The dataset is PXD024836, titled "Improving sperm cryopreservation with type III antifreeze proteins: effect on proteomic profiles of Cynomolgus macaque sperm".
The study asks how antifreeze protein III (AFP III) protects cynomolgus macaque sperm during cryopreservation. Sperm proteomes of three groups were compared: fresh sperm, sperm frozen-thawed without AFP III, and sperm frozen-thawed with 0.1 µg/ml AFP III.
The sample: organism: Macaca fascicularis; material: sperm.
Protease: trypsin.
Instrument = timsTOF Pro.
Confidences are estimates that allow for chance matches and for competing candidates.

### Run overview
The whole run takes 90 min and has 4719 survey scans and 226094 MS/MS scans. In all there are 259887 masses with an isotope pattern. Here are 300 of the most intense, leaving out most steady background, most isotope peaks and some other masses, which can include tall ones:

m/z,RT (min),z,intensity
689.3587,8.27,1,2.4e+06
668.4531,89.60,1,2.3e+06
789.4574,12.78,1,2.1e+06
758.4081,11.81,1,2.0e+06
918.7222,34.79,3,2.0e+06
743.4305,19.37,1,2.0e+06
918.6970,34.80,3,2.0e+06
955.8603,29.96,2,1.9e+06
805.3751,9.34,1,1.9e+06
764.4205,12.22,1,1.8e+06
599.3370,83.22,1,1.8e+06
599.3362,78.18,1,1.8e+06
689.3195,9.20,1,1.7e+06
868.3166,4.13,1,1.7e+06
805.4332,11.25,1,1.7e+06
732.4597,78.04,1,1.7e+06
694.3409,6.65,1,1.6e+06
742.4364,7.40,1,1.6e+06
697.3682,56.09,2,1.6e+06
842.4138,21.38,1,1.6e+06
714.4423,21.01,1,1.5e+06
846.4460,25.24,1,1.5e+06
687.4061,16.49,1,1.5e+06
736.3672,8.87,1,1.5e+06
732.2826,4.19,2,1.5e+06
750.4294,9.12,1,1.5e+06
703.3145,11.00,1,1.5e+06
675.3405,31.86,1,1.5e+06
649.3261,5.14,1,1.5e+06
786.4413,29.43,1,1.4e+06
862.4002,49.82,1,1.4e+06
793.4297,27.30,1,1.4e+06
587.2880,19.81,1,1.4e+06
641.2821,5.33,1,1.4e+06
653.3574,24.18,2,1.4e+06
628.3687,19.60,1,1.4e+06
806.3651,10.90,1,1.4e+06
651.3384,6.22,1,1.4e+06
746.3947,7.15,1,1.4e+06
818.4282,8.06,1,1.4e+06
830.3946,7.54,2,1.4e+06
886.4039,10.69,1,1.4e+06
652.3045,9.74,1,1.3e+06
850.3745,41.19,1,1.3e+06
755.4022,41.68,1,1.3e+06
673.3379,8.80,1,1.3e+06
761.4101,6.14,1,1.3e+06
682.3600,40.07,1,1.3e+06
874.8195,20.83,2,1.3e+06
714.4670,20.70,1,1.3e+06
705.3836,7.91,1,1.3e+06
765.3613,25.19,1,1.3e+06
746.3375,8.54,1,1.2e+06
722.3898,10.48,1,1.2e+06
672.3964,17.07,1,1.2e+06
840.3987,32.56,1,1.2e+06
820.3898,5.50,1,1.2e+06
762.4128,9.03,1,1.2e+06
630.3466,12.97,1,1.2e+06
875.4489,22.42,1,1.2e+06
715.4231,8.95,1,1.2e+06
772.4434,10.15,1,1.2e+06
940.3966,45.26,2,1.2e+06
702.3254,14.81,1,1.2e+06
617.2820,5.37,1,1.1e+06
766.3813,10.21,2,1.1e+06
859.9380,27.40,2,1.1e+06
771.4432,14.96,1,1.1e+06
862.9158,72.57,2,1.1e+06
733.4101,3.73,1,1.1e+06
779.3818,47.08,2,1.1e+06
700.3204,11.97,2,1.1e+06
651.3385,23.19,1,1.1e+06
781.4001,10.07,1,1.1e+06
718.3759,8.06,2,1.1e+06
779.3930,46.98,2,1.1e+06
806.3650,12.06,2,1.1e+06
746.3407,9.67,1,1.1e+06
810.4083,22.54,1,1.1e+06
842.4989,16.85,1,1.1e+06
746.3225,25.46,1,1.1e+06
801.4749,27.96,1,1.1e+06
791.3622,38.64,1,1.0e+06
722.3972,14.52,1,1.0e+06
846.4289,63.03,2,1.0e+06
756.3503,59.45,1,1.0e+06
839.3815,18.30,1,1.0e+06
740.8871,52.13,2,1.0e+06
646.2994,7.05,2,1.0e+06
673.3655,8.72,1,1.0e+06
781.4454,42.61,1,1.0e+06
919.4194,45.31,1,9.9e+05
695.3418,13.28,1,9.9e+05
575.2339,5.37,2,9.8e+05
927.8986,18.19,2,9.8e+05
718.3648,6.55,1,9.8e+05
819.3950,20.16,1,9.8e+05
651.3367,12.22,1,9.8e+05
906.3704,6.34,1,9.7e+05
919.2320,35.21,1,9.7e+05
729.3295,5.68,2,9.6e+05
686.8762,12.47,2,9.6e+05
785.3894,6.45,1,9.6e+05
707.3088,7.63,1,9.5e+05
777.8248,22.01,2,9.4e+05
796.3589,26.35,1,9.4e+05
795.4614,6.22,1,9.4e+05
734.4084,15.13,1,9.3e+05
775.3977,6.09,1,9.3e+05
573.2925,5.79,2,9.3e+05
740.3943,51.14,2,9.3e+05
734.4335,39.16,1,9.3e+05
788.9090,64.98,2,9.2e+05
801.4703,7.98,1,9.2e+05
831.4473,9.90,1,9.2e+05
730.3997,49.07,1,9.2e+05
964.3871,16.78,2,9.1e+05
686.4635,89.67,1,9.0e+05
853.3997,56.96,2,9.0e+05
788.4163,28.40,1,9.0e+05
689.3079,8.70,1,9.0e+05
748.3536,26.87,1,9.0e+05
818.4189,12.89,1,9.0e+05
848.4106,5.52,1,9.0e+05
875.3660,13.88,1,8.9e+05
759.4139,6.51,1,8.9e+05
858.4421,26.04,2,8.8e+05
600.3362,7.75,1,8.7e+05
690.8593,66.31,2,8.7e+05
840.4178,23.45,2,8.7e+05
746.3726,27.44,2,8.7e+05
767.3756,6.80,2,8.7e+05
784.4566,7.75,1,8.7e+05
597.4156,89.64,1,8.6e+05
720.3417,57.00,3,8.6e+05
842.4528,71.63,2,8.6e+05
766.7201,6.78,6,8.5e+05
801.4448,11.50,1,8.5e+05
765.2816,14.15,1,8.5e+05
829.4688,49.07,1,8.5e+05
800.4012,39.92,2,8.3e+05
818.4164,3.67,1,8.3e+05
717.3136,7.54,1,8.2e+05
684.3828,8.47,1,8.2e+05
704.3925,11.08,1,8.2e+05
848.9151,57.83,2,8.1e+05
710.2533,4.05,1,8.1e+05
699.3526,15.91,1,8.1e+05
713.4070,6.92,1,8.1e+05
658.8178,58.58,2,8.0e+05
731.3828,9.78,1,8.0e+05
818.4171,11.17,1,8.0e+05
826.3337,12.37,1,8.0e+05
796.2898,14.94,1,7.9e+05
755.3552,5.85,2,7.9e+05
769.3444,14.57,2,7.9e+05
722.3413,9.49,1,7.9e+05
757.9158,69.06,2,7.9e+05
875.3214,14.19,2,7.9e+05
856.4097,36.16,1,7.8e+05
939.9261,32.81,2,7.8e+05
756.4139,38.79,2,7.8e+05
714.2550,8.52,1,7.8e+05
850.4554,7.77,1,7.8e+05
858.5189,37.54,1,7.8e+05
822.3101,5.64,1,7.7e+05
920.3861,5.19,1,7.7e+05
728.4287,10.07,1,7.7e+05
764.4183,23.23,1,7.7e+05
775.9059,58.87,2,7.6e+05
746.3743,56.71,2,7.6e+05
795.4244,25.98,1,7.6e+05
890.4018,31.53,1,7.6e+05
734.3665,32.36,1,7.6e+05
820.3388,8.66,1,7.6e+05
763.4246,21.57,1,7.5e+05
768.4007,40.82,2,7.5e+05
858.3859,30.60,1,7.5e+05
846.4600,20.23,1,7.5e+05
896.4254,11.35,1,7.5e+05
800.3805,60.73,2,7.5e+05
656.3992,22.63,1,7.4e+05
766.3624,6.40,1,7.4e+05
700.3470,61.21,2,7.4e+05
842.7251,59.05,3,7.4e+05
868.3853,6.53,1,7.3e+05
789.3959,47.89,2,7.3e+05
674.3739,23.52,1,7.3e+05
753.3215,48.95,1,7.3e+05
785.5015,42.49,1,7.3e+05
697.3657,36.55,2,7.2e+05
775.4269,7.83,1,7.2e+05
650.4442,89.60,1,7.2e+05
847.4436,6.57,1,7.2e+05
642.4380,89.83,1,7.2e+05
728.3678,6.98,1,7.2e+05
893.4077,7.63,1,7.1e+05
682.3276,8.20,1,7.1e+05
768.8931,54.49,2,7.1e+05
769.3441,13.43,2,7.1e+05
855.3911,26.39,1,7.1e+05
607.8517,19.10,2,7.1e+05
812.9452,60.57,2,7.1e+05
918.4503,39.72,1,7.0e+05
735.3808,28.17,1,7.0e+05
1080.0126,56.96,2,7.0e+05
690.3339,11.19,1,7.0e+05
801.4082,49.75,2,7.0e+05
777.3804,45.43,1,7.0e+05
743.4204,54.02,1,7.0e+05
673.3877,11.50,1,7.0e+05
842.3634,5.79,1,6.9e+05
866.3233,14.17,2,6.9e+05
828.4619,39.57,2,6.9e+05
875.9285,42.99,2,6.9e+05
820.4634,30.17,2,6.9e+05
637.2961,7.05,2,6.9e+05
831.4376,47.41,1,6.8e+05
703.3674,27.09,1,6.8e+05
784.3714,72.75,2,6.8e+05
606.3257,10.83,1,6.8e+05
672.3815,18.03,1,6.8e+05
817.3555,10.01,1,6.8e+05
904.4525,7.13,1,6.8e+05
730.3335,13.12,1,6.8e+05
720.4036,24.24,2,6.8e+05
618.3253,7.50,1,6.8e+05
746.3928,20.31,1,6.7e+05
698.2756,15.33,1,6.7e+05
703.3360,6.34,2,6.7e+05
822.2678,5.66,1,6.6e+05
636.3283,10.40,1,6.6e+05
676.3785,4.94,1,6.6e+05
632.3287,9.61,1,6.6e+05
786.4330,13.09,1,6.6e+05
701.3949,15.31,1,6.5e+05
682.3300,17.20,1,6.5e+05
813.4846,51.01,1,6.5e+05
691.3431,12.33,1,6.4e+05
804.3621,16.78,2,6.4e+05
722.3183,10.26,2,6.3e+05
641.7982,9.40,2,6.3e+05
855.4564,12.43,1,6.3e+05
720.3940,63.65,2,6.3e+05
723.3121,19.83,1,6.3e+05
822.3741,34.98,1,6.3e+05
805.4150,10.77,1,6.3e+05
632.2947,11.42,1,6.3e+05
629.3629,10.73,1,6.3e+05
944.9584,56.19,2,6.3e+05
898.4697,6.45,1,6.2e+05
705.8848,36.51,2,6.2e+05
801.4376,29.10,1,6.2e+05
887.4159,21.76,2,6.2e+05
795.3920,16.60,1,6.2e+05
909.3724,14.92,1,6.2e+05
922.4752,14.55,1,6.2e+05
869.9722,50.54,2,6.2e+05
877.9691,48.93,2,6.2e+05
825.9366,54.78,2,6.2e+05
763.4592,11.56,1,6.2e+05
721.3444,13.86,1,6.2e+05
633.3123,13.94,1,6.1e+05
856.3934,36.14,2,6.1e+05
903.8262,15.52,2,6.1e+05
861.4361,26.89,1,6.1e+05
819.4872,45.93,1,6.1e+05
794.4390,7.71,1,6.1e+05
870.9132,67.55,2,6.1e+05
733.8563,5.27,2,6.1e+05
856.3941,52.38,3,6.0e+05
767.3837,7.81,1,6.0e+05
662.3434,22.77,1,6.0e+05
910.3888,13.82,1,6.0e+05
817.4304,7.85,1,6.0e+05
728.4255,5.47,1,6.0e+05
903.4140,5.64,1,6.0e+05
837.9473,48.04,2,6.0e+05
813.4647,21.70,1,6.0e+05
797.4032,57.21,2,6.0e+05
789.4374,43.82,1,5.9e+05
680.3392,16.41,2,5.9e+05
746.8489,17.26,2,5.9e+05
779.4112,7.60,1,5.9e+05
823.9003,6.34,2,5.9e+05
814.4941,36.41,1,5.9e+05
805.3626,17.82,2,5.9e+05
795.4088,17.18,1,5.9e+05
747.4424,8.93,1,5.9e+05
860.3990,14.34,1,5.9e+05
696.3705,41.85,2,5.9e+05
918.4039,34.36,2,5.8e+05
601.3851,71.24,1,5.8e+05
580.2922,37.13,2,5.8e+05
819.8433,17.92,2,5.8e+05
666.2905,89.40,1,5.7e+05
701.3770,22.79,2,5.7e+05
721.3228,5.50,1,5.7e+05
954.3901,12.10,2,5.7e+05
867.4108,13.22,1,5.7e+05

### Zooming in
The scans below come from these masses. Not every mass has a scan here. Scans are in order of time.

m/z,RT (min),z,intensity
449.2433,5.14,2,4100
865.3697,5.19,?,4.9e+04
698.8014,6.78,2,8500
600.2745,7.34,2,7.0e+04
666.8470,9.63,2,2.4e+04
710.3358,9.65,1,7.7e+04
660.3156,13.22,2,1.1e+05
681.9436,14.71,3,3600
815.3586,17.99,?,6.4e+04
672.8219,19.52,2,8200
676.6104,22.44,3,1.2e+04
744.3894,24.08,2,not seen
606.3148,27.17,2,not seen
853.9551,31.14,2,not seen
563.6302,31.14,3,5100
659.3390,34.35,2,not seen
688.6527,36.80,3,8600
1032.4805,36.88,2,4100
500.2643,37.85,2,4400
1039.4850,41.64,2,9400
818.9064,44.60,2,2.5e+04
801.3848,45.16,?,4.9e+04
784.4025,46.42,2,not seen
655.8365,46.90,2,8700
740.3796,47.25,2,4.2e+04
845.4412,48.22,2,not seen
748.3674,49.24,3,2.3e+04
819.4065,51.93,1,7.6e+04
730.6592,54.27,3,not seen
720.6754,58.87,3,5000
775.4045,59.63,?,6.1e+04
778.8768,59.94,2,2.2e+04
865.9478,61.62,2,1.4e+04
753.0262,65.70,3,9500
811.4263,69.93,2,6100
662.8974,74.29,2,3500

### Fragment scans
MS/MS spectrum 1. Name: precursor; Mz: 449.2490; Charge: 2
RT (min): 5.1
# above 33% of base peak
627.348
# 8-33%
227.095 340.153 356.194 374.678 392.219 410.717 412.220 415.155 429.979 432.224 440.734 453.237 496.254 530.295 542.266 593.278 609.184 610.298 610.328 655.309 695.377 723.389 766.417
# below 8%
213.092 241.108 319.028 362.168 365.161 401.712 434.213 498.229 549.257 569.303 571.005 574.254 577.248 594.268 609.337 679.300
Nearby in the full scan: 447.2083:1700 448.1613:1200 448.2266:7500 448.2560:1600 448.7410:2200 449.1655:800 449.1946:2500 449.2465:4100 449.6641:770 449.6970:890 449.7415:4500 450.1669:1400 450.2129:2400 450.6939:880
Ion assignments:
m/z 530.295: y(4)
m/z 627.348: y(5) +P
m/z 496.254: b(4)
m/z 610.298: b(5) +N
m/z 723.389: b(6) +L
m/z 610.328: y(5)-NH3
m/z 766.417: y(6)-NH3
m/z 593.278: b(5)-NH3
m/z 440.734: precursor-NH3++
m/z 453.237: internal-PQNL
What it could be:
- NRPQNLR: 0.99

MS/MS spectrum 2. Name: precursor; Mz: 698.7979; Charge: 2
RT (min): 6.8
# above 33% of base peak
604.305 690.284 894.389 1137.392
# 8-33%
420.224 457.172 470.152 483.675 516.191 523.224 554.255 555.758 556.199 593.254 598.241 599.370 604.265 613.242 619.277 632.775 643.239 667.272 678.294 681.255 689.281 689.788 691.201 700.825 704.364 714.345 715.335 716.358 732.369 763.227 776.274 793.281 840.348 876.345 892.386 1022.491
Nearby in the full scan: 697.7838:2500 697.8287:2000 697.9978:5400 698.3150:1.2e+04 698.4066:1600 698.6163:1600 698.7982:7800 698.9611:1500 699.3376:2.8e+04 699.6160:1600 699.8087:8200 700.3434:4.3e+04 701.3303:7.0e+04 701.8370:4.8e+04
Ion assignments:
m/z 420.224: y(3) +C[Carbamidomethyl]LK
m/z 604.305: y(5) +PS
m/z 732.369: y(6) +Q
m/z 892.386: y(7) +C[Carbamidomethyl]
m/z 554.255: y(9)++ +SK
m/z 793.281: b(6)
m/z 1137.392: b(9) +PSC[Carbamidomethyl]
m/z 714.345: y(6)-H2O
m/z 715.335: y(6)-NH3
m/z 776.274: b(6)-NH3
m/z 689.788: precursor-H2O++
m/z 690.284: precursor-NH3++
What it could be:
- C[Carbamidomethyl]ESKC[Carbamidomethyl]QPSC[Carbamidomethyl]LK: 0.99

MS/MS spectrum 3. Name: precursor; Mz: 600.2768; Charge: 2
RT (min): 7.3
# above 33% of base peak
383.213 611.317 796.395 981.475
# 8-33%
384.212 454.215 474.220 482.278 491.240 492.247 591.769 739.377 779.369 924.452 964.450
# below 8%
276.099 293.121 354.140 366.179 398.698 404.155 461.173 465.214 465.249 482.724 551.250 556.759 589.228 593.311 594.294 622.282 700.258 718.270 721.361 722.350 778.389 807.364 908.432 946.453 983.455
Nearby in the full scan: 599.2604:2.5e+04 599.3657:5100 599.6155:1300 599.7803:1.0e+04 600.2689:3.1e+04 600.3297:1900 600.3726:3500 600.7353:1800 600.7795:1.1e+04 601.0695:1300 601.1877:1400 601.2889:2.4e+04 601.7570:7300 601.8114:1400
Ion assignments:
m/z 383.213: y(3) +HAR
m/z 482.278: y(4) +V
m/z 611.317: y(5) +E
m/z 739.377: y(6) +Q
m/z 796.395: y(7) +G
m/z 398.698: y(7)++
m/z 924.452: y(8) +Q
m/z 981.475: y(9) +G
m/z 491.240: y(9)++
m/z 556.759: y(10)++ +M
m/z 276.099: b(3) +SMG
m/z 404.155: b(4) +Q
m/z 461.173: b(5) +G
m/z 589.228: b(6) +Q
m/z 718.270: b(7) +E
m/z 366.179: y(3)-NH3
m/z 465.249: y(4)-NH3
m/z 593.311: y(5)-H2O
m/z 594.294: y(5)-NH3
m/z 721.361: y(6)-H2O
m/z 722.350: y(6)-NH3
m/z 778.389: y(7)-H2O
m/z 779.369: y(7)-NH3
m/z 454.215: y(8)-NH3++
m/z 964.450: y(9)-NH3
m/z 482.724: y(9)-NH3++
m/z 700.258: b(7)-H2O
m/z 591.769: precursor-NH3++
What it could be:
- SMGQGQEVHAR: 0.99

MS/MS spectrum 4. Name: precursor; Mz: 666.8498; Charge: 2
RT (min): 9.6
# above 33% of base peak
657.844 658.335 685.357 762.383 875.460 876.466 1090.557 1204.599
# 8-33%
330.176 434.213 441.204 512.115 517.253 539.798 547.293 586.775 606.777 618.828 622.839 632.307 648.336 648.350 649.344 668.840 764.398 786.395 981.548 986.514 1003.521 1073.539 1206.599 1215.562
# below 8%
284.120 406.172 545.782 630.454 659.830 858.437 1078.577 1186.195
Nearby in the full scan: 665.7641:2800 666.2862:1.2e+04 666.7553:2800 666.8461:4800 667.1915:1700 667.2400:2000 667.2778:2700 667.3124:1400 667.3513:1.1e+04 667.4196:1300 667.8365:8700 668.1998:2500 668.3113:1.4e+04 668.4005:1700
Ion assignments:
m/z 434.213: y(3) +MQR
m/z 547.293: y(4) +L
m/z 648.350: y(5) +T
m/z 762.383: y(6) +N
m/z 875.460: y(7) +I
m/z 1003.521: y(8) +Q
m/z 1090.557: y(9) +S
m/z 545.782: y(9)++
m/z 1204.599: y(10) +N
m/z 330.176: b(3) +KNS
m/z 685.357: b(6) +QIN
m/z 786.395: b(7) +T
m/z 858.437: y(7)-NH3
m/z 986.514: y(8)-NH3
m/z 1073.539: y(9)-NH3
m/z 441.204: b(4)-NH3
m/z 657.844: precursor-H2O++
m/z 658.335: precursor-NH3++
What it could be:
- KNSQINTLMQR: 0.99

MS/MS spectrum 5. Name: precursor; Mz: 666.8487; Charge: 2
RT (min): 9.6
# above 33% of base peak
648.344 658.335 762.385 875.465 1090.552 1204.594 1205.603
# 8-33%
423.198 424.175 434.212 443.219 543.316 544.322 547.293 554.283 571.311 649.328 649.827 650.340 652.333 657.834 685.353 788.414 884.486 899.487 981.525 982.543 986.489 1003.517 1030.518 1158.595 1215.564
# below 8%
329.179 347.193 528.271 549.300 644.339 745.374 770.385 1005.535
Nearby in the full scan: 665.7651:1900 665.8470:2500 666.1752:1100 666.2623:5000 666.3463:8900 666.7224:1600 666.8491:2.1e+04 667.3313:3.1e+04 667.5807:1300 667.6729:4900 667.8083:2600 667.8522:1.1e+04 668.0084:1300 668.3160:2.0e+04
Same precursor as scan 4 and at about the same time. Shared peaks include that scan's y(3), y(4), y(5), y(6), y(7), y(8), y(9) and y(10).
Ion assignments:
m/z 434.212: y(3) +MQR
m/z 547.293: y(4) +L
m/z 648.344: y(5) +T
m/z 762.385: y(6) +N
m/z 875.465: y(7) +I
m/z 1003.517: y(8) +Q
m/z 1090.552: y(9) +S
m/z 1204.594: y(10) +N
m/z 571.311: b(5)
m/z 685.353: b(6) +N
m/z 899.487: b(8) +TL
m/z 1030.518: b(9) +M
m/z 1158.595: b(10) +Q
m/z 986.489: y(8)-NH3
m/z 554.283: b(5)-NH3
m/z 543.316: a(5)
m/z 657.834: precursor-H2O++
m/z 658.335: precursor-NH3++
m/z 329.179: internal-SQI
m/z 443.219: internal-NSQI
m/z 1205.603: y(10) 13C
What it could be:
- KNSQINTLMQR: 0.99

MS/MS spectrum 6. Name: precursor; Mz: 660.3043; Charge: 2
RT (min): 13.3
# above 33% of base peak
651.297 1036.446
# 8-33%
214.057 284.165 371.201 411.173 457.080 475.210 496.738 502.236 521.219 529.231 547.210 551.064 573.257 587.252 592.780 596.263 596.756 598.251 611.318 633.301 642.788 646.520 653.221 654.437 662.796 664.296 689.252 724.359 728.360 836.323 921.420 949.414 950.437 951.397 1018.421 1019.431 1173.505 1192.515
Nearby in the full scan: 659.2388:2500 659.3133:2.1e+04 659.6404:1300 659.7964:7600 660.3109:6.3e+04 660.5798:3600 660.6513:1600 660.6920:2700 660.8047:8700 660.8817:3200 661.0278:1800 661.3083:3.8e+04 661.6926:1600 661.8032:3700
Ion assignments:
m/z 284.165: y(2) +HK
m/z 371.201: y(3) +S
m/z 529.231: b(4)
m/z 836.323: b(6) +C[Carbamidomethyl]F
m/z 949.414: b(7) +L
m/z 475.210: b(7)++
m/z 1036.446: b(8) +S
m/z 1173.505: b(9) +H
m/z 587.252: b(9)++
m/z 1018.421: b(8)-H2O
m/z 1019.431: b(8)-NH3
m/z 921.420: a(7)
m/z 651.297: precursor-H2O++
What it could be:
- ERNEC[Carbamidomethyl]FLSHK: 0.95

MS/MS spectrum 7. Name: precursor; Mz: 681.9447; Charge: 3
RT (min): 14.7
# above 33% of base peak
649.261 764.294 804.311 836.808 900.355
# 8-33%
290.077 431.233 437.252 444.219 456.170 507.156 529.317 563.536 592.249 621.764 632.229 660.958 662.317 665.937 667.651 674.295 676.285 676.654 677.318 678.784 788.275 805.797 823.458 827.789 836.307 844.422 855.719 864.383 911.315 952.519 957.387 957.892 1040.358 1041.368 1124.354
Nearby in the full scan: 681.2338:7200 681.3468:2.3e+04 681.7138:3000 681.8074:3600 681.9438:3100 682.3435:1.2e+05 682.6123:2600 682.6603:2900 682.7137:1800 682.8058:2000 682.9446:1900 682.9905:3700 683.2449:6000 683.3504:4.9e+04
Ion assignments:
m/z 592.249: y(4)
m/z 649.261: y(5) +G
m/z 764.294: y(6) +D
m/z 911.315: y(7) +M[Oxidation]
m/z 456.170: y(7)++
m/z 1040.358: y(8) +E
m/z 836.307: y(13)++
m/z 900.355: y(14)++ +K
m/z 844.422: b(7)
m/z 632.229: y(5)-NH3
m/z 804.311: y(13)-CH4SO++
m/z 827.789: y(13)-NH3++
m/z 676.285: precursor-NH3+++
m/z 836.808: y(13)++ 13C
m/z 1041.368: y(8) 13C
What it could be:
- MLKPPNYC[Carbamidomethyl]EM[Oxidation]DGQC[Carbamidomethyl]ER: 0.99

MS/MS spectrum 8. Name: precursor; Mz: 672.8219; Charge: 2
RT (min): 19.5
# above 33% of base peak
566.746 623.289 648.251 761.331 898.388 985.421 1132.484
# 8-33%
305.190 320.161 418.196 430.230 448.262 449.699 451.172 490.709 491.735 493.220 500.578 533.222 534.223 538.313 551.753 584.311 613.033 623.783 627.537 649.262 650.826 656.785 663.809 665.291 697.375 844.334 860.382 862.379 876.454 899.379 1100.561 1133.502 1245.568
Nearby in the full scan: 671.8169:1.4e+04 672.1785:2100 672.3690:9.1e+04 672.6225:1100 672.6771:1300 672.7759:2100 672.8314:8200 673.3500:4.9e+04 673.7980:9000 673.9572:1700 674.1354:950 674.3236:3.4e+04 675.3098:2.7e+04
Ion assignments:
m/z 418.196: y(3) +NER
m/z 533.222: y(4) +D
m/z 648.251: y(5) +D
m/z 761.331: y(6) +L
m/z 898.388: y(7) +H
m/z 449.699: y(7)++
m/z 985.421: y(8) +S
m/z 1132.484: y(9) +F
m/z 566.746: y(9)++
m/z 1245.568: y(10) +L
m/z 623.289: y(10)++
m/z 584.311: b(5)
m/z 663.809: precursor-H2O++
What it could be:
- VLFSHLDDNER: 0.99

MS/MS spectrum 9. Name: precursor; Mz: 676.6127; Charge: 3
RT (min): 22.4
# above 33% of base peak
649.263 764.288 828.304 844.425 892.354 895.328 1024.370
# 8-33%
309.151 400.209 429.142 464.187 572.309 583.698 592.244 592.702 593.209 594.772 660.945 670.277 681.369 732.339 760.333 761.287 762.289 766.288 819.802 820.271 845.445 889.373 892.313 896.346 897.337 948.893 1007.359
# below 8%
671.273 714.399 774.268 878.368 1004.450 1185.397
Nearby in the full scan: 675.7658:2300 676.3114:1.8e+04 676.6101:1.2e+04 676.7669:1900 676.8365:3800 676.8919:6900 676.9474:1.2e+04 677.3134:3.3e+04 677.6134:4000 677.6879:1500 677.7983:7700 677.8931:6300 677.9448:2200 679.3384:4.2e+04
Against scan 7, the neutral mass is about 16.00 Da lighter. Recurring here: that scan's b(7), y(4), y(5) and y(6). Moved by the same mass, divided by the ion's charge: that scan's y(7) to 895.328, y(8) to 1024.370, y(13)++ to 828.304, y(14)++ to 892.354.
Ion assignments:
m/z 464.187: y(3) +C[Carbamidomethyl]ER
m/z 592.244: y(4) +Q
m/z 649.263: y(5) +G
m/z 764.288: y(6) +D
m/z 895.328: y(7) +M
m/z 1024.370: y(8) +E
m/z 592.702: y(9)++ +C[Carbamidomethyl]
m/z 828.304: y(13)++
m/z 892.354: y(14)++ +K
m/z 948.893: y(15)++ +L
m/z 681.369: b(6)
m/z 844.425: b(7) +Y
m/z 1004.450: b(8) +C[Carbamidomethyl]
m/z 583.698: y(9)-H2O++
m/z 309.151: internal-PPN
m/z 761.287: internal-PPNYC[Carbamidomethyl]E
m/z 593.209: y(9)++ 13C
What it could be:
- MLKPPNYC[Carbamidomethyl]EMDGQC[Carbamidomethyl]ER: 0.99

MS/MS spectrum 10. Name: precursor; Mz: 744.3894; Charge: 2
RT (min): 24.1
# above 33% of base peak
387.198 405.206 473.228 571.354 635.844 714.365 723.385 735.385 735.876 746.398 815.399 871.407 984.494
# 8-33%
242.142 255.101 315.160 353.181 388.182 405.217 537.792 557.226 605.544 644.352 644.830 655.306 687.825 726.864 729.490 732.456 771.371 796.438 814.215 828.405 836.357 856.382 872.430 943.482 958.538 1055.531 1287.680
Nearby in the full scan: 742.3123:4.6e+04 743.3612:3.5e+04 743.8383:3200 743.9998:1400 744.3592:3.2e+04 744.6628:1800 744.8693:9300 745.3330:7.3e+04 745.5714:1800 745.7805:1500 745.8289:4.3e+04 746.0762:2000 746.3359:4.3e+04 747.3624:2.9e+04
Ion assignments: nothing assigned
What it could be: unidentified

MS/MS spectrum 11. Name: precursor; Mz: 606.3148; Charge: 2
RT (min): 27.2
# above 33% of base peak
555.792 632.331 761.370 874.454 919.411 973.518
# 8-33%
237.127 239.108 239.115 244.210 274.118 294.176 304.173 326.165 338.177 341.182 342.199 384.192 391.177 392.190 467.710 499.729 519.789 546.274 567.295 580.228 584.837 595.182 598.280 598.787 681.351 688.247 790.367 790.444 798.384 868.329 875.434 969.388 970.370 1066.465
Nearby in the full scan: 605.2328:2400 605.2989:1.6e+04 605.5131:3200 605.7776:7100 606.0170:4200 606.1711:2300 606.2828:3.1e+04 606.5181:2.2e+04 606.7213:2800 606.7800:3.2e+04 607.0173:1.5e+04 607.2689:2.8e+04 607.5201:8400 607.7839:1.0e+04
Ion assignments:
m/z 632.331: y(5)
m/z 761.370: y(6) +E
m/z 874.454: y(7) +L
m/z 973.518: y(8) +V
m/z 555.792: y(9)++ +H
m/z 239.115: b(2) +TH
m/z 338.177: b(3) +V
m/z 681.351: b(6) +LET
m/z 341.182: b(6)++
m/z 342.199: internal-VLE
What it could be:
- THVLETVEQR: 0.99

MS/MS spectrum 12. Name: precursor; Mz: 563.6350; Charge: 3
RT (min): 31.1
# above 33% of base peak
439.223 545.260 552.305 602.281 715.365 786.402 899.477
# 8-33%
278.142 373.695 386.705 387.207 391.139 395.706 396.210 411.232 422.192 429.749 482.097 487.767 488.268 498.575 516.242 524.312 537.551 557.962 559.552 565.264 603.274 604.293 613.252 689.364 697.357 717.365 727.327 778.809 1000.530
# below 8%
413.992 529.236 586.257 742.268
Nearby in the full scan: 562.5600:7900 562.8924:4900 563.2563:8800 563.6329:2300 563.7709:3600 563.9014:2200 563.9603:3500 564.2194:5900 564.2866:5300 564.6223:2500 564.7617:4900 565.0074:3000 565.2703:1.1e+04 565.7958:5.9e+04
Ion assignments:
m/z 545.260: y(5)
m/z 602.281: y(6) +G
m/z 715.365: y(7) +L
m/z 786.402: y(8) +A
m/z 899.477: y(9) +I
m/z 1000.530: y(10) +T
m/z 439.223: b(5)
m/z 552.305: b(6) +I
m/z 689.364: b(7) +H
m/z 395.706: b(8)++ +T
m/z 487.767: b(10)++ +IA
m/z 697.357: y(7)-H2O
m/z 422.192: b(5)-NH3
m/z 386.705: b(8)-H2O++
m/z 411.232: a(5)
m/z 524.312: a(6)
m/z 557.962: precursor-NH3+++
m/z 396.210: b(8)++ 13C
What it could be:
- QS[Dehydrated]GAIIHTIALGPSADR: 0.75

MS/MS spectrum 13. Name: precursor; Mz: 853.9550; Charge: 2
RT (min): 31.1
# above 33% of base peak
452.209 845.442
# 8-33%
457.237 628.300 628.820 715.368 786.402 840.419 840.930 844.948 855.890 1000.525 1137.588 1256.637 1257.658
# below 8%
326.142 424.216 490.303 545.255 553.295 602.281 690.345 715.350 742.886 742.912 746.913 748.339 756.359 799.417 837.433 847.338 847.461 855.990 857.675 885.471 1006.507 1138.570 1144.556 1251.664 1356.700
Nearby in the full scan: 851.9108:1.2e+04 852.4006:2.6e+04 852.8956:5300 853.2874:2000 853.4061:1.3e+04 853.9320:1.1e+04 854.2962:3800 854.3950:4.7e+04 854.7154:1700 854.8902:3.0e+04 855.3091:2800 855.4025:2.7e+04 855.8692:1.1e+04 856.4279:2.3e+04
Ion assignments:
m/z 545.255: y(5)
m/z 602.281: y(6) +G
m/z 715.368: y(7) +L
m/z 786.402: y(8) +A
m/z 1000.525: y(10) +TI
m/z 1137.588: y(11) +H
m/z 457.237: b(5)
m/z 326.142: b(4)-H2O
m/z 553.295: b(6)-NH3
m/z 690.345: b(7)-NH3
m/z 844.948: precursor-H2O++
m/z 845.442: precursor-NH3++
What it could be:
- QSGAIIHTIALGPSADR: 0.90

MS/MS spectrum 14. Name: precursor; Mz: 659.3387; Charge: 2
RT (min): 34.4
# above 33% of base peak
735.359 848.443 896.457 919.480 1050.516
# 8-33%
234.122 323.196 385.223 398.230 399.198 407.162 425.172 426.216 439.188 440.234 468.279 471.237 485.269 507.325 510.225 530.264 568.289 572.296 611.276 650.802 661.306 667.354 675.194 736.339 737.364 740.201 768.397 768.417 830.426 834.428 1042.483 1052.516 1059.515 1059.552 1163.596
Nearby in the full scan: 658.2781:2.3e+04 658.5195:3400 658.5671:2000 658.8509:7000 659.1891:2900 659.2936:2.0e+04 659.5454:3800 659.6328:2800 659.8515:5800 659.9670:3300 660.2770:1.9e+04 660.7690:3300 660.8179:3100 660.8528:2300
Ion assignments:
m/z 398.230: y(4)
m/z 485.269: y(5) +S
m/z 572.296: y(6) +S
m/z 735.359: y(7) +Y
m/z 848.443: y(8) +L
m/z 919.480: y(9) +A
m/z 1050.516: y(10) +M
m/z 1163.596: y(11) +I
m/z 399.198: b(4)
m/z 830.426: y(8)-H2O
What it could be:
- GPIMALYSSPGPK: 0.99

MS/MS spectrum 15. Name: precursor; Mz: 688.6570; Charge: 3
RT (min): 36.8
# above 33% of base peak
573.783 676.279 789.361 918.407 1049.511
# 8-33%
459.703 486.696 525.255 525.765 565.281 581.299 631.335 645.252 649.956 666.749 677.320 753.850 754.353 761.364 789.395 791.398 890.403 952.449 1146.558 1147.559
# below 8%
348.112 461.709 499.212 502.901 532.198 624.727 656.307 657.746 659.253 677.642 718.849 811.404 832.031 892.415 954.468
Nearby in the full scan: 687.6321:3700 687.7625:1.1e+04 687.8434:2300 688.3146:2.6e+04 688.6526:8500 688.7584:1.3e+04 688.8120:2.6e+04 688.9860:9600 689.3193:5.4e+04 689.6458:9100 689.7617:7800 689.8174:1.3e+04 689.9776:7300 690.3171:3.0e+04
Ion assignments:
m/z 631.335: y(5)
m/z 789.395: y(7) +TG
m/z 952.449: y(8) +Y
m/z 1049.511: y(9) +P
m/z 525.255: y(9)++
m/z 1146.558: y(10) +P
m/z 573.783: y(10)++
m/z 676.279: b(5)
m/z 789.361: b(6) +L
m/z 918.407: b(7) +E
m/z 459.703: b(7)++
m/z 565.281: y(10)-NH3++
m/z 659.253: b(5)-NH3
m/z 761.364: a(6)
m/z 890.403: a(7)
m/z 1147.559: y(10) 13C
What it could be:
- RPDFC[Carbamidomethyl]LEPPYTGPC[Carbamidomethyl]KAR: 0.90

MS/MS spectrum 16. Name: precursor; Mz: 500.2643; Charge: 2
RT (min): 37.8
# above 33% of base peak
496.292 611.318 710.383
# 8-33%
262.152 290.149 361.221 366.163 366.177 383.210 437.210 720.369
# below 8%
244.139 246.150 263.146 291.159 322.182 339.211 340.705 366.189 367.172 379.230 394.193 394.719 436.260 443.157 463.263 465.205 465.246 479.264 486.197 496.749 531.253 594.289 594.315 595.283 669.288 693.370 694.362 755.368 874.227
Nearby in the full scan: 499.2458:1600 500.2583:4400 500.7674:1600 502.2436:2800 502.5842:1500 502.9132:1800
Ion assignments: nothing assigned
What it could be: no confident match

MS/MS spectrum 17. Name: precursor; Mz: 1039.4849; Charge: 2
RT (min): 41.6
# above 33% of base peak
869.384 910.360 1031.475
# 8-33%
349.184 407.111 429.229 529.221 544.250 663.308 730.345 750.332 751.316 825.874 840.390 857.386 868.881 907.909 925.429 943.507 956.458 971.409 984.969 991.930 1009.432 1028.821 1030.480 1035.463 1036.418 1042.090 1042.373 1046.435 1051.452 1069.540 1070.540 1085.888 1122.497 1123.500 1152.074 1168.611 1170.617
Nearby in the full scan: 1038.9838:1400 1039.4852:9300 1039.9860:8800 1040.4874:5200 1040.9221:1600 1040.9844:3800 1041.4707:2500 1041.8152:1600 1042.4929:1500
Ion assignments:
m/z 349.184: y(3) +SSR
m/z 663.308: y(6) +QEG
m/z 750.332: y(7) +S
m/z 910.360: y(8) +C[Carbamidomethyl]
m/z 1009.432: y(9) +V
m/z 1122.497: y(10) +L
m/z 868.881: y(16)++
m/z 925.429: y(17)++ +L
m/z 429.229: b(4)
m/z 544.250: b(5) +N[Deamidated]
m/z 857.386: b(8) +GQQ
m/z 956.458: b(9) +V
m/z 1069.540: b(10) +L
m/z 1168.611: b(11) +V
m/z 730.345: y(13)-H2O++
m/z 1030.480: precursor-H2O++
m/z 1070.540: b(10) 13C
What it could be:
- DILSN[Deamidated]GQQVLVC[Carbamidomethyl]SQEGSSR: 0.95

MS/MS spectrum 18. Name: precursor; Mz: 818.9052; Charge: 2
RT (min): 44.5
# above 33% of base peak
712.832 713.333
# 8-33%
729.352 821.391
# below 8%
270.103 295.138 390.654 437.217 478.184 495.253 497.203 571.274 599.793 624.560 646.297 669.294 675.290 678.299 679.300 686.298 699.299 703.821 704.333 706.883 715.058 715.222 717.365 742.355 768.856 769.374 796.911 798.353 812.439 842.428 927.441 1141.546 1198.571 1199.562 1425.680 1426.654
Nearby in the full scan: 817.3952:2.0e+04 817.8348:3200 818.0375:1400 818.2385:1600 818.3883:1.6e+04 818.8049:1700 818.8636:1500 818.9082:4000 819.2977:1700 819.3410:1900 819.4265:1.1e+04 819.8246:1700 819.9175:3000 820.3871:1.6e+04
Ion assignments:
m/z 495.253: y(4)
m/z 729.352: y(6) +SF
m/z 842.428: y(7) +I
m/z 1141.546: y(10) +PDS
m/z 571.274: y(10)++
m/z 1198.571: y(11) +G
m/z 599.793: y(11)++
m/z 712.832: y(13)++ +PE
m/z 769.374: y(14)++ +L
m/z 703.821: y(13)-H2O++
m/z 713.333: y(13)++ 13C
What it could be:
- VLPEGPDSISFYNAK: 0.99

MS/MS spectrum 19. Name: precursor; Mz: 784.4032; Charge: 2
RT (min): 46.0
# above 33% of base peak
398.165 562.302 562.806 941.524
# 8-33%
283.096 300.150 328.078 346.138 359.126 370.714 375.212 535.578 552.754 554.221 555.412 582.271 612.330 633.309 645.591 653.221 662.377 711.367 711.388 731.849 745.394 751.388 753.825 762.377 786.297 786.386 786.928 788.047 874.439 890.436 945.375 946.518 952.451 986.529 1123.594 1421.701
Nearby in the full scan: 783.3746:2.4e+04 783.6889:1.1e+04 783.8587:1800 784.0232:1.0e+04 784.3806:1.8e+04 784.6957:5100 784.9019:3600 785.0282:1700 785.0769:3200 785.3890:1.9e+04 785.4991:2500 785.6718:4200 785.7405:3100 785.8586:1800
Ion assignments:
m/z 745.394: y(6)
m/z 986.529: y(8) +LQ
m/z 1123.594: y(9) +H
m/z 562.302: y(9)++
m/z 346.138: b(3) +MDV
m/z 582.271: b(5) +VH
m/z 952.451: b(8) +LQE
m/z 1421.701: b(12)
m/z 711.367: b(12)++
What it could be:
- MDVVHLQEQLDLK: 0.99

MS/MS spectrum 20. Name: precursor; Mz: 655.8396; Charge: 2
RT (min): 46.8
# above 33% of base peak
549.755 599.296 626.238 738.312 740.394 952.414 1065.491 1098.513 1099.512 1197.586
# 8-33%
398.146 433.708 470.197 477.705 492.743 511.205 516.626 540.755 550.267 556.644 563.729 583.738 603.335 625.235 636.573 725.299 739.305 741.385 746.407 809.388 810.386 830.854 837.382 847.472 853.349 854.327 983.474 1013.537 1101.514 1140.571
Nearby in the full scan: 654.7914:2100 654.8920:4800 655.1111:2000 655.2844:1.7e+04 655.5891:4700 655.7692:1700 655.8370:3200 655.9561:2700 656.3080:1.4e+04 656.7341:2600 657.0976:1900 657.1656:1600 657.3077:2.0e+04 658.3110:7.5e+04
Ion assignments:
m/z 603.335: y(5)
m/z 740.394: y(6) +H
m/z 983.474: y(8) +GW
m/z 1098.513: y(9) +D
m/z 549.755: y(9)++
m/z 1197.586: y(10) +V
m/z 599.296: y(10)++
m/z 837.382: b(7)
m/z 1065.491: b(9) +ID
m/z 540.755: y(9)-H2O++
m/z 809.388: a(7)
m/z 1099.512: y(9) 13C
What it could be:
- IVDGWHEIDVK: 0.90

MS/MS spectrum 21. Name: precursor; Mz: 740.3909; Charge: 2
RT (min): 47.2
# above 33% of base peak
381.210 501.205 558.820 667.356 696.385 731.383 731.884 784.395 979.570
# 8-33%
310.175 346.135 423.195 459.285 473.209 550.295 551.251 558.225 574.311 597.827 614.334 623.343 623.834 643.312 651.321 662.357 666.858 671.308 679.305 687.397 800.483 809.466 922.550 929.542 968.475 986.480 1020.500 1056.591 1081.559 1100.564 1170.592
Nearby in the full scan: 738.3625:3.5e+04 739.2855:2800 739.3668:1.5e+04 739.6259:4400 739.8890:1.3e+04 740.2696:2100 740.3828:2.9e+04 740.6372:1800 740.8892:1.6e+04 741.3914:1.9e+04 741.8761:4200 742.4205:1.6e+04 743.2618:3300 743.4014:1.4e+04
Ion assignments:
m/z 310.175: y(2) +YK
m/z 381.210: y(3) +A
m/z 696.385: y(6) +TTI
m/z 809.466: y(7) +L
m/z 922.550: y(8) +L
m/z 979.570: y(9) +G
m/z 558.820: y(10)++ +H
m/z 623.343: y(11)++ +E
m/z 666.858: y(12)++ +S
m/z 501.205: b(4)
m/z 558.225: b(5) +G
m/z 671.308: b(6) +L
m/z 784.395: b(7) +L
m/z 986.480: b(9) +TT
m/z 550.295: b(10)++ +I
m/z 1170.592: b(11) +A
m/z 614.334: y(11)-H2O++
m/z 346.135: b(3)-H2O
m/z 968.475: b(9)-H2O
m/z 1081.559: b(10)-H2O
m/z 473.209: a(4)
m/z 643.312: a(6)
m/z 731.383: precursor-H2O++
m/z 731.884: precursor-NH3++
What it could be:
- FSEHGLLTTIAYK: 0.99

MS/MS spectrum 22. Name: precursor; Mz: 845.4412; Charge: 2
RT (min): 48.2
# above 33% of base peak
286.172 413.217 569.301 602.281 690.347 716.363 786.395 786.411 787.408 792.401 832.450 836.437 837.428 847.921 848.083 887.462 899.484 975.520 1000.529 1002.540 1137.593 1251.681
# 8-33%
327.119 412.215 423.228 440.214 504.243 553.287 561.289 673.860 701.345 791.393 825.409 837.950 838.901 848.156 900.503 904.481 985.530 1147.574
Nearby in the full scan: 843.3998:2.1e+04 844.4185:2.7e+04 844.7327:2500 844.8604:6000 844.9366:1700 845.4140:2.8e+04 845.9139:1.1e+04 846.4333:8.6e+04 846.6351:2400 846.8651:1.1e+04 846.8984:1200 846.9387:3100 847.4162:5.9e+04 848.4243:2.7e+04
Compared with scan 13, the neutral mass is about 17.03 Da lighter. The peaks in common include that scan's y(6), y(8), y(10) and y(11). Moved by the same mass: scan 13's b(5) to 440.214.
Ion assignments:
m/z 602.281: y(6)
m/z 786.411: y(8) +AL
m/z 899.484: y(9) +I
m/z 1000.529: y(10) +T
m/z 1137.593: y(11) +H
m/z 569.301: y(11)++
m/z 440.214: b(5)
m/z 553.287: b(6) +I
m/z 690.347: b(7) +H
m/z 791.393: b(8) +T
m/z 904.481: b(9) +I
m/z 975.520: b(10) +A
m/z 673.860: y(13)-NH3++
m/z 887.462: b(9)-NH3
m/z 412.215: a(5)
m/z 836.437: precursor-H2O++
m/z 286.172: internal-TIA
m/z 423.228: internal-HTIA
What it could be:
- [Gln->pyro-Glu]-QSGAIIHTIALGPSADR: 0.90

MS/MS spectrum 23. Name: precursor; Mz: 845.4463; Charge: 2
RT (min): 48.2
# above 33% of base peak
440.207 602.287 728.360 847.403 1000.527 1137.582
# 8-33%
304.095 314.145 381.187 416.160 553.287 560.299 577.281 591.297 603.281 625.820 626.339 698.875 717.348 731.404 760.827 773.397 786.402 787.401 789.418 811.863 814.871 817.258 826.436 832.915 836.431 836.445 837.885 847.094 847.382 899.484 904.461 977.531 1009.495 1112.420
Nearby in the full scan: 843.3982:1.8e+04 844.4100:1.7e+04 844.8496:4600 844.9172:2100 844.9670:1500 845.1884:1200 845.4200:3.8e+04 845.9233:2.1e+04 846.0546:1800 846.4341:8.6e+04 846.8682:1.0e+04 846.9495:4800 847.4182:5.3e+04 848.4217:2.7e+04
The same precursor as scan 22 and at about the same time. Recurring here: scan 22's b(5), b(6), b(9), y(6), y(8), y(9), y(10) and y(11).
Ion assignments:
m/z 602.287: y(6)
m/z 786.402: y(8) +AL
m/z 899.484: y(9) +I
m/z 1000.527: y(10) +T
m/z 1137.582: y(11) +H
m/z 440.207: b(5)
m/z 553.287: b(6) +I
m/z 904.461: b(9) +HTI
m/z 560.299: y(11)-H2O++
m/z 773.397: b(8)-H2O
m/z 836.445: precursor-H2O++
What it could be:
- [Gln->pyro-Glu]-QSGAIIHTIALGPSADR: 0.90

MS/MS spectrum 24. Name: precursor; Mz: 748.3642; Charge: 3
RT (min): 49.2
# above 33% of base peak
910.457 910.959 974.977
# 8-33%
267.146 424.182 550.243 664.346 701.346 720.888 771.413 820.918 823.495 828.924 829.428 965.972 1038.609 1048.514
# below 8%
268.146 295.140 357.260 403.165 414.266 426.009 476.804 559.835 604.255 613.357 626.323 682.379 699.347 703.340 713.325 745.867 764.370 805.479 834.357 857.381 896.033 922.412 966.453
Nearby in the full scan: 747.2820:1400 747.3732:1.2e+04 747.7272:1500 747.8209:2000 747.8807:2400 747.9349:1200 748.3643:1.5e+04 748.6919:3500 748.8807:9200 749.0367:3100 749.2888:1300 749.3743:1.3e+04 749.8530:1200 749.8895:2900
Ion assignments:
m/z 414.266: y(4)
m/z 613.357: y(6) +AQ
m/z 823.495: y(8) +PL
m/z 1038.609: y(10) +SK
m/z 664.346: y(12)++ +C[Carbamidomethyl]E
m/z 720.888: y(13)++ +L
m/z 771.413: y(14)++ +T
m/z 828.924: y(15)++ +D
m/z 910.457: y(16)++ +Y
m/z 974.977: y(17)++ +Q[Deamidated]
m/z 1048.514: y(18)++ +F
m/z 699.347: y(18)+++
m/z 295.140: b(2) +FF
m/z 424.182: b(3) +Q[Deamidated]
m/z 965.972: y(17)-H2O++
m/z 267.146: a(2)
m/z 829.428: y(15)++ 13C
m/z 910.959: y(16)++ 13C
What it could be:
- FFQ[Deamidated]YDTLC[Carbamidomethyl]ESKPLAQGPLK: 0.99

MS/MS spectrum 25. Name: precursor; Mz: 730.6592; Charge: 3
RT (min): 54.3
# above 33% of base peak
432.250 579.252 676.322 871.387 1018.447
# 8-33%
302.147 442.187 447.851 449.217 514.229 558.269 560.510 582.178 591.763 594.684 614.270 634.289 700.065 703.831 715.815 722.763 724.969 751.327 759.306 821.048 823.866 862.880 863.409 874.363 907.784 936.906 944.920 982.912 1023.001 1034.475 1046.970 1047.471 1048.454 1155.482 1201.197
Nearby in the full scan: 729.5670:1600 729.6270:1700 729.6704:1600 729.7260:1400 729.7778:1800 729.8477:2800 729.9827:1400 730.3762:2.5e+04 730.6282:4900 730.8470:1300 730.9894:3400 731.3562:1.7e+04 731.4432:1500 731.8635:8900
Ion assignments:
m/z 432.250: y(3) +ERK
m/z 676.322: y(5) +ED
m/z 1034.475: y(8) +ATW
m/z 871.387: y(14)++
m/z 944.920: y(15)++ +F
m/z 1018.447: y(16)++ +F
m/z 1046.970: y(17)++ +G
m/z 302.147: b(3) +PGF
m/z 449.217: b(4) +F
m/z 514.229: b(9)++
m/z 614.270: b(11)++ +EA
m/z 862.880: y(14)-NH3++
m/z 442.187: internal-PSQE
m/z 1047.471: y(17)++ 13C
What it could be:
- PGFFPSQEHEATWEDERK: 0.99

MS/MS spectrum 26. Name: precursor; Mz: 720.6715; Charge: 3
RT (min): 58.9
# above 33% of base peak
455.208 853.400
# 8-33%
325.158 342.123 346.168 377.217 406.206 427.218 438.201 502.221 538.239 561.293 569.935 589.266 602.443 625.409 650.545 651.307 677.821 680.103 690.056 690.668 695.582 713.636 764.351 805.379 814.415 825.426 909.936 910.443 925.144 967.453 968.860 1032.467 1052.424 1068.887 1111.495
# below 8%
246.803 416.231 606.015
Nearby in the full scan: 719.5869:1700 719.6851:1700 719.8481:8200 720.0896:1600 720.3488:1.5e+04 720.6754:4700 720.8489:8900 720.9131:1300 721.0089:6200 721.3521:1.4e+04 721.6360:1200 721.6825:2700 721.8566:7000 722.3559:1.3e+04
Ion assignments:
m/z 853.400: y(15)++
m/z 909.936: y(16)++ +I
m/z 967.453: y(17)++ +D
m/z 342.123: b(3) +PED
m/z 455.208: b(4) +I
m/z 825.426: b(7) +EKL
m/z 910.443: y(16)++ 13C
What it could be:
- PEDIEKLSDVSTGYAQDHR: 0.60

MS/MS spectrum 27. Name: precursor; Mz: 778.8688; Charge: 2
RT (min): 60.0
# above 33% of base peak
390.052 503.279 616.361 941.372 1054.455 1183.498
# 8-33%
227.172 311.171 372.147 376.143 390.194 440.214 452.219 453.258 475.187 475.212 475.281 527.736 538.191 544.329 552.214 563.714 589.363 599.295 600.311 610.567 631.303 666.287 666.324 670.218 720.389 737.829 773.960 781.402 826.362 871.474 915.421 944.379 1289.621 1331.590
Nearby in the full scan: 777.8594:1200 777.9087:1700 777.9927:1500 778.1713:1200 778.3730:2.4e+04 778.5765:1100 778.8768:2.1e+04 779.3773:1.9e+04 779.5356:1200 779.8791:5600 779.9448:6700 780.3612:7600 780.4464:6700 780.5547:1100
Ion assignments:
m/z 941.372: y(7)
m/z 1054.455: y(8) +L
m/z 527.736: y(8)++
m/z 1183.498: y(9) +E
m/z 227.172: b(2) +LI
m/z 503.279: b(4) +FE
m/z 616.361: b(5) +L
m/z 475.281: a(4)
m/z 390.194: internal-IFE
m/z 538.191: internal-YC[Carbamidomethyl]DV
What it could be:
- LIFELYC[Carbamidomethyl]DVC[Carbamidomethyl]PK: 0.90

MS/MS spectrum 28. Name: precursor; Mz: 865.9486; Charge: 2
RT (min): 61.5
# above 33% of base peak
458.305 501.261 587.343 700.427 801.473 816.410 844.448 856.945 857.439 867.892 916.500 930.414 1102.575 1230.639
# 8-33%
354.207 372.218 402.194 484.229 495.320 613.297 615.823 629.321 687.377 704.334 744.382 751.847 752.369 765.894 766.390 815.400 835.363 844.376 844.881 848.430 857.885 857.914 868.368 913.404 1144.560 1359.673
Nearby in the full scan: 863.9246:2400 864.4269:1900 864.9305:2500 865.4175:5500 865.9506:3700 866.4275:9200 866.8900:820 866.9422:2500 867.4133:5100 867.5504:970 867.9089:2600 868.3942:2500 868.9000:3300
Ion assignments:
m/z 458.305: y(4)
m/z 587.343: y(5) +E
m/z 700.427: y(6) +I
m/z 801.473: y(7) +T
m/z 916.500: y(8) +D
m/z 1102.575: y(9) +W
m/z 1230.639: y(10) +Q
m/z 615.823: y(10)++
m/z 1359.673: y(11) +E
m/z 765.894: y(12)++ +K[Carbamyl]
m/z 816.410: y(13)++ +T
m/z 372.218: b(3) +VTK[Carbamyl]
m/z 501.261: b(4) +E
m/z 629.321: b(5) +Q
m/z 815.400: b(6) +W
m/z 930.414: b(7) +D
m/z 1144.560: b(9) +TI
m/z 354.207: b(3)-H2O
m/z 484.229: b(4)-NH3
m/z 913.404: b(7)-NH3
m/z 856.945: precursor-H2O++
m/z 857.439: precursor-NH3++
m/z 402.194: internal-TK[Carbamyl]E
m/z 766.390: y(12)++ 13C
What it could be:
- VTK[Carbamyl]EQWDTIEGLIR: 0.85

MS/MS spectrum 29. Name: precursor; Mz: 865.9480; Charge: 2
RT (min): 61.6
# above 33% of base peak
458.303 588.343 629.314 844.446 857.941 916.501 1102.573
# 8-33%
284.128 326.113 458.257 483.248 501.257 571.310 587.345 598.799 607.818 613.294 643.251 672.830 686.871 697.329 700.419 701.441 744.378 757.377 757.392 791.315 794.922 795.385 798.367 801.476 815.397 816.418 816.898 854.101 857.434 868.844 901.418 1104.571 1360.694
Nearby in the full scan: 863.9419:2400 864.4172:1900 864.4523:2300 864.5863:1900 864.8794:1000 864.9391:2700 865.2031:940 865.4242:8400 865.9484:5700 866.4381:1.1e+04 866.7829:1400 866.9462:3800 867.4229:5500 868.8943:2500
Ion assignments:
m/z 458.303: y(4)
m/z 587.345: y(5) +E
m/z 700.419: y(6) +I
m/z 801.476: y(7) +T
m/z 916.501: y(8) +D
m/z 1102.573: y(9) +W
m/z 816.418: y(13)++
m/z 501.257: b(4)
m/z 629.314: b(5) +Q
m/z 815.397: b(6) +W
m/z 757.377: y(12)-NH3++
m/z 483.248: b(4)-H2O
m/z 798.367: b(6)-NH3
m/z 857.434: precursor-NH3++
What it could be:
- VTK[Carbamyl]EQWDTIEGLIR: 0.30
- [Carbamyl]-VTKEQWDTIEGLIR: 0.05

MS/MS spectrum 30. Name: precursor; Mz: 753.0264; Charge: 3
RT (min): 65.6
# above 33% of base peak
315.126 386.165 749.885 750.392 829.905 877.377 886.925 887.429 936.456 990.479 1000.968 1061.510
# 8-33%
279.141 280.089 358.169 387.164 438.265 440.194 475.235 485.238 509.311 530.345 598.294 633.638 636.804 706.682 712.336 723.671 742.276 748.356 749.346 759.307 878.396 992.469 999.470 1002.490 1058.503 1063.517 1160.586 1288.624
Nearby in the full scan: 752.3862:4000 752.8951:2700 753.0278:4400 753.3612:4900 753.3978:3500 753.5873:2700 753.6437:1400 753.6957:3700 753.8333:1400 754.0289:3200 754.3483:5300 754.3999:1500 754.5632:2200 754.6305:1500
Ion assignments:
m/z 475.235: y(3) +YHR
m/z 748.356: y(5) +C[Carbamidomethyl]L
m/z 877.377: y(6) +E
m/z 990.479: y(7) +L
m/z 1061.510: y(8) +A
m/z 1160.586: y(9) +V
m/z 1288.624: y(10) +Q
m/z 749.885: y(12)++ +PL
m/z 829.905: y(13)++ +C[Carbamidomethyl]
m/z 886.925: y(14)++ +N
m/z 936.456: y(15)++ +V
m/z 1000.968: y(16)++ +E
m/z 386.165: b(4)
m/z 485.238: b(5) +V
m/z 759.307: b(7) +NC[Carbamidomethyl]
m/z 878.396: y(14)-NH3++
m/z 992.469: y(16)-NH3++
m/z 742.276: b(7)-NH3
m/z 358.169: a(4)
m/z 315.126: internal-ANE
m/z 438.265: internal-PLQV
m/z 750.392: y(12)++ 13C
m/z 887.429: y(14)++ 13C
What it could be:
- AANEVNC[Carbamidomethyl]PLQVALEC[Carbamidomethyl]LYHR: 0.99

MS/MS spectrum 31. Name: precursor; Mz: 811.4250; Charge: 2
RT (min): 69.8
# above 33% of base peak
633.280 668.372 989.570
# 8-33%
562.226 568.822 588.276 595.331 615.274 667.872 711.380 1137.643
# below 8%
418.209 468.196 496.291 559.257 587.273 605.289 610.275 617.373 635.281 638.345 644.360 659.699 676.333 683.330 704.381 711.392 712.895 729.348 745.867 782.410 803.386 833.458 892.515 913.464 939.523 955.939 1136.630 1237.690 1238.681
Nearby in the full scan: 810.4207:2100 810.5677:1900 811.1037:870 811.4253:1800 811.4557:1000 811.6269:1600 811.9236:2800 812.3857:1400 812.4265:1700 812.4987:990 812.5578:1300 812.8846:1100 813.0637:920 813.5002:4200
Ion assignments:
m/z 892.515: y(7)
m/z 989.570: y(8) +P
m/z 1136.630: y(9) +F
m/z 568.822: y(9)++
m/z 1237.690: y(10) +T
m/z 667.872: y(11)++ +P
m/z 711.392: y(12)++ +S
m/z 633.280: b(6)
m/z 468.196: b(5)-H2O
m/z 615.274: b(6)-H2O
m/z 605.289: a(6)
What it could be:
- AESPTFPYLNTLLR: 0.90

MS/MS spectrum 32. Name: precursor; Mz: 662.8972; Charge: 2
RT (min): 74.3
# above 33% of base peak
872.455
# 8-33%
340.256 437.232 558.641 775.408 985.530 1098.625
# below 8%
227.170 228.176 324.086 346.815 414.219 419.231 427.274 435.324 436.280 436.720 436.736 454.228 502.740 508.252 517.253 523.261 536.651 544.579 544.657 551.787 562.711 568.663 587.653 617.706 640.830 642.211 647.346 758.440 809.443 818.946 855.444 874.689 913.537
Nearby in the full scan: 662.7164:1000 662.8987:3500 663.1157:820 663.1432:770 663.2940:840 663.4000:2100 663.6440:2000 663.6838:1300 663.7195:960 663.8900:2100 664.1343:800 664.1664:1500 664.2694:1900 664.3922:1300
Ion assignments:
m/z 872.455: y(7)
m/z 436.736: y(7)++
m/z 985.530: y(8) +I
m/z 1098.625: y(9) +L
m/z 340.256: b(3) +LLL
m/z 855.444: y(7)-NH3
What it could be:
- LLLILRDPSER: 0.60

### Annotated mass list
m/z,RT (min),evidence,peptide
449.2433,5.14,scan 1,NRPQNLR
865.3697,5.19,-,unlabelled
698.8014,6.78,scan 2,C[Carbamidomethyl]ESKC[Carbamidomethyl]QPSC[Carbamidomethyl]LK
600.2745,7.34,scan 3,SMGQGQEVHAR
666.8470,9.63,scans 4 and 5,KNSQINTLMQR
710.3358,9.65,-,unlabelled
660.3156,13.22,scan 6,ERNEC[Carbamidomethyl]FLSHK
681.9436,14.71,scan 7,MLKPPNYC[Carbamidomethyl]EM[Oxidation]DGQC[Carbamidomethyl]ER
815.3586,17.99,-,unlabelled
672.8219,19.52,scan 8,VLFSHLDDNER
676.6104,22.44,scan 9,MLKPPNYC[Carbamidomethyl]EMDGQC[Carbamidomethyl]ER
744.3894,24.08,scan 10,unlabelled
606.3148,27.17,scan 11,THVLETVEQR
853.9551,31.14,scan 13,QSGAIIHTIALGPSADR
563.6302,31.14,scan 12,QS[Dehydrated]GAIIHTIALGPSADR (uncertain)
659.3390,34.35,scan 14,GPIMALYSSPGPK
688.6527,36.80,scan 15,RPDFC[Carbamidomethyl]LEPPYTGPC[Carbamidomethyl]KAR
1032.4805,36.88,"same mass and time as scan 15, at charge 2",RPDFC[Carbamidomethyl]LEPPYTGPC[Carbamidomethyl]KAR
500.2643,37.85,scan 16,unlabelled
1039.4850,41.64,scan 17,DILSN[Deamidated]GQQVLVC[Carbamidomethyl]SQEGSSR
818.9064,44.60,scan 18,VLPEGPDSISFYNAK
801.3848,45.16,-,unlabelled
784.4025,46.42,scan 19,MDVVHLQEQLDLK
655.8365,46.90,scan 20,IVDGWHEIDVK
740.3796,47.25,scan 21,FSEHGLLTTIAYK
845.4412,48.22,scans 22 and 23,[Gln->pyro-Glu]-QSGAIIHTIALGPSADR
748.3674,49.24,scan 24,FFQ[Deamidated]YDTLC[Carbamidomethyl]ESKPLAQGPLK
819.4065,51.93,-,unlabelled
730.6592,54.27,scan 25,PGFFPSQEHEATWEDERK
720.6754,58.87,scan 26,PEDIEKLSDVSTGYAQDHR (uncertain)
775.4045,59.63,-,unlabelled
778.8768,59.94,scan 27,LIFELYC[Carbamidomethyl]DVC[Carbamidomethyl]PK
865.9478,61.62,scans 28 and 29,VTK[Carbamyl]EQWDTIEGLIR
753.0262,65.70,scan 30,AANEVNC[Carbamidomethyl]PLQVALEC[Carbamidomethyl]LYHR
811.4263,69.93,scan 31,AESPTFPYLNTLLR
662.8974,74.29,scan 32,LLLILRDPSER (uncertain)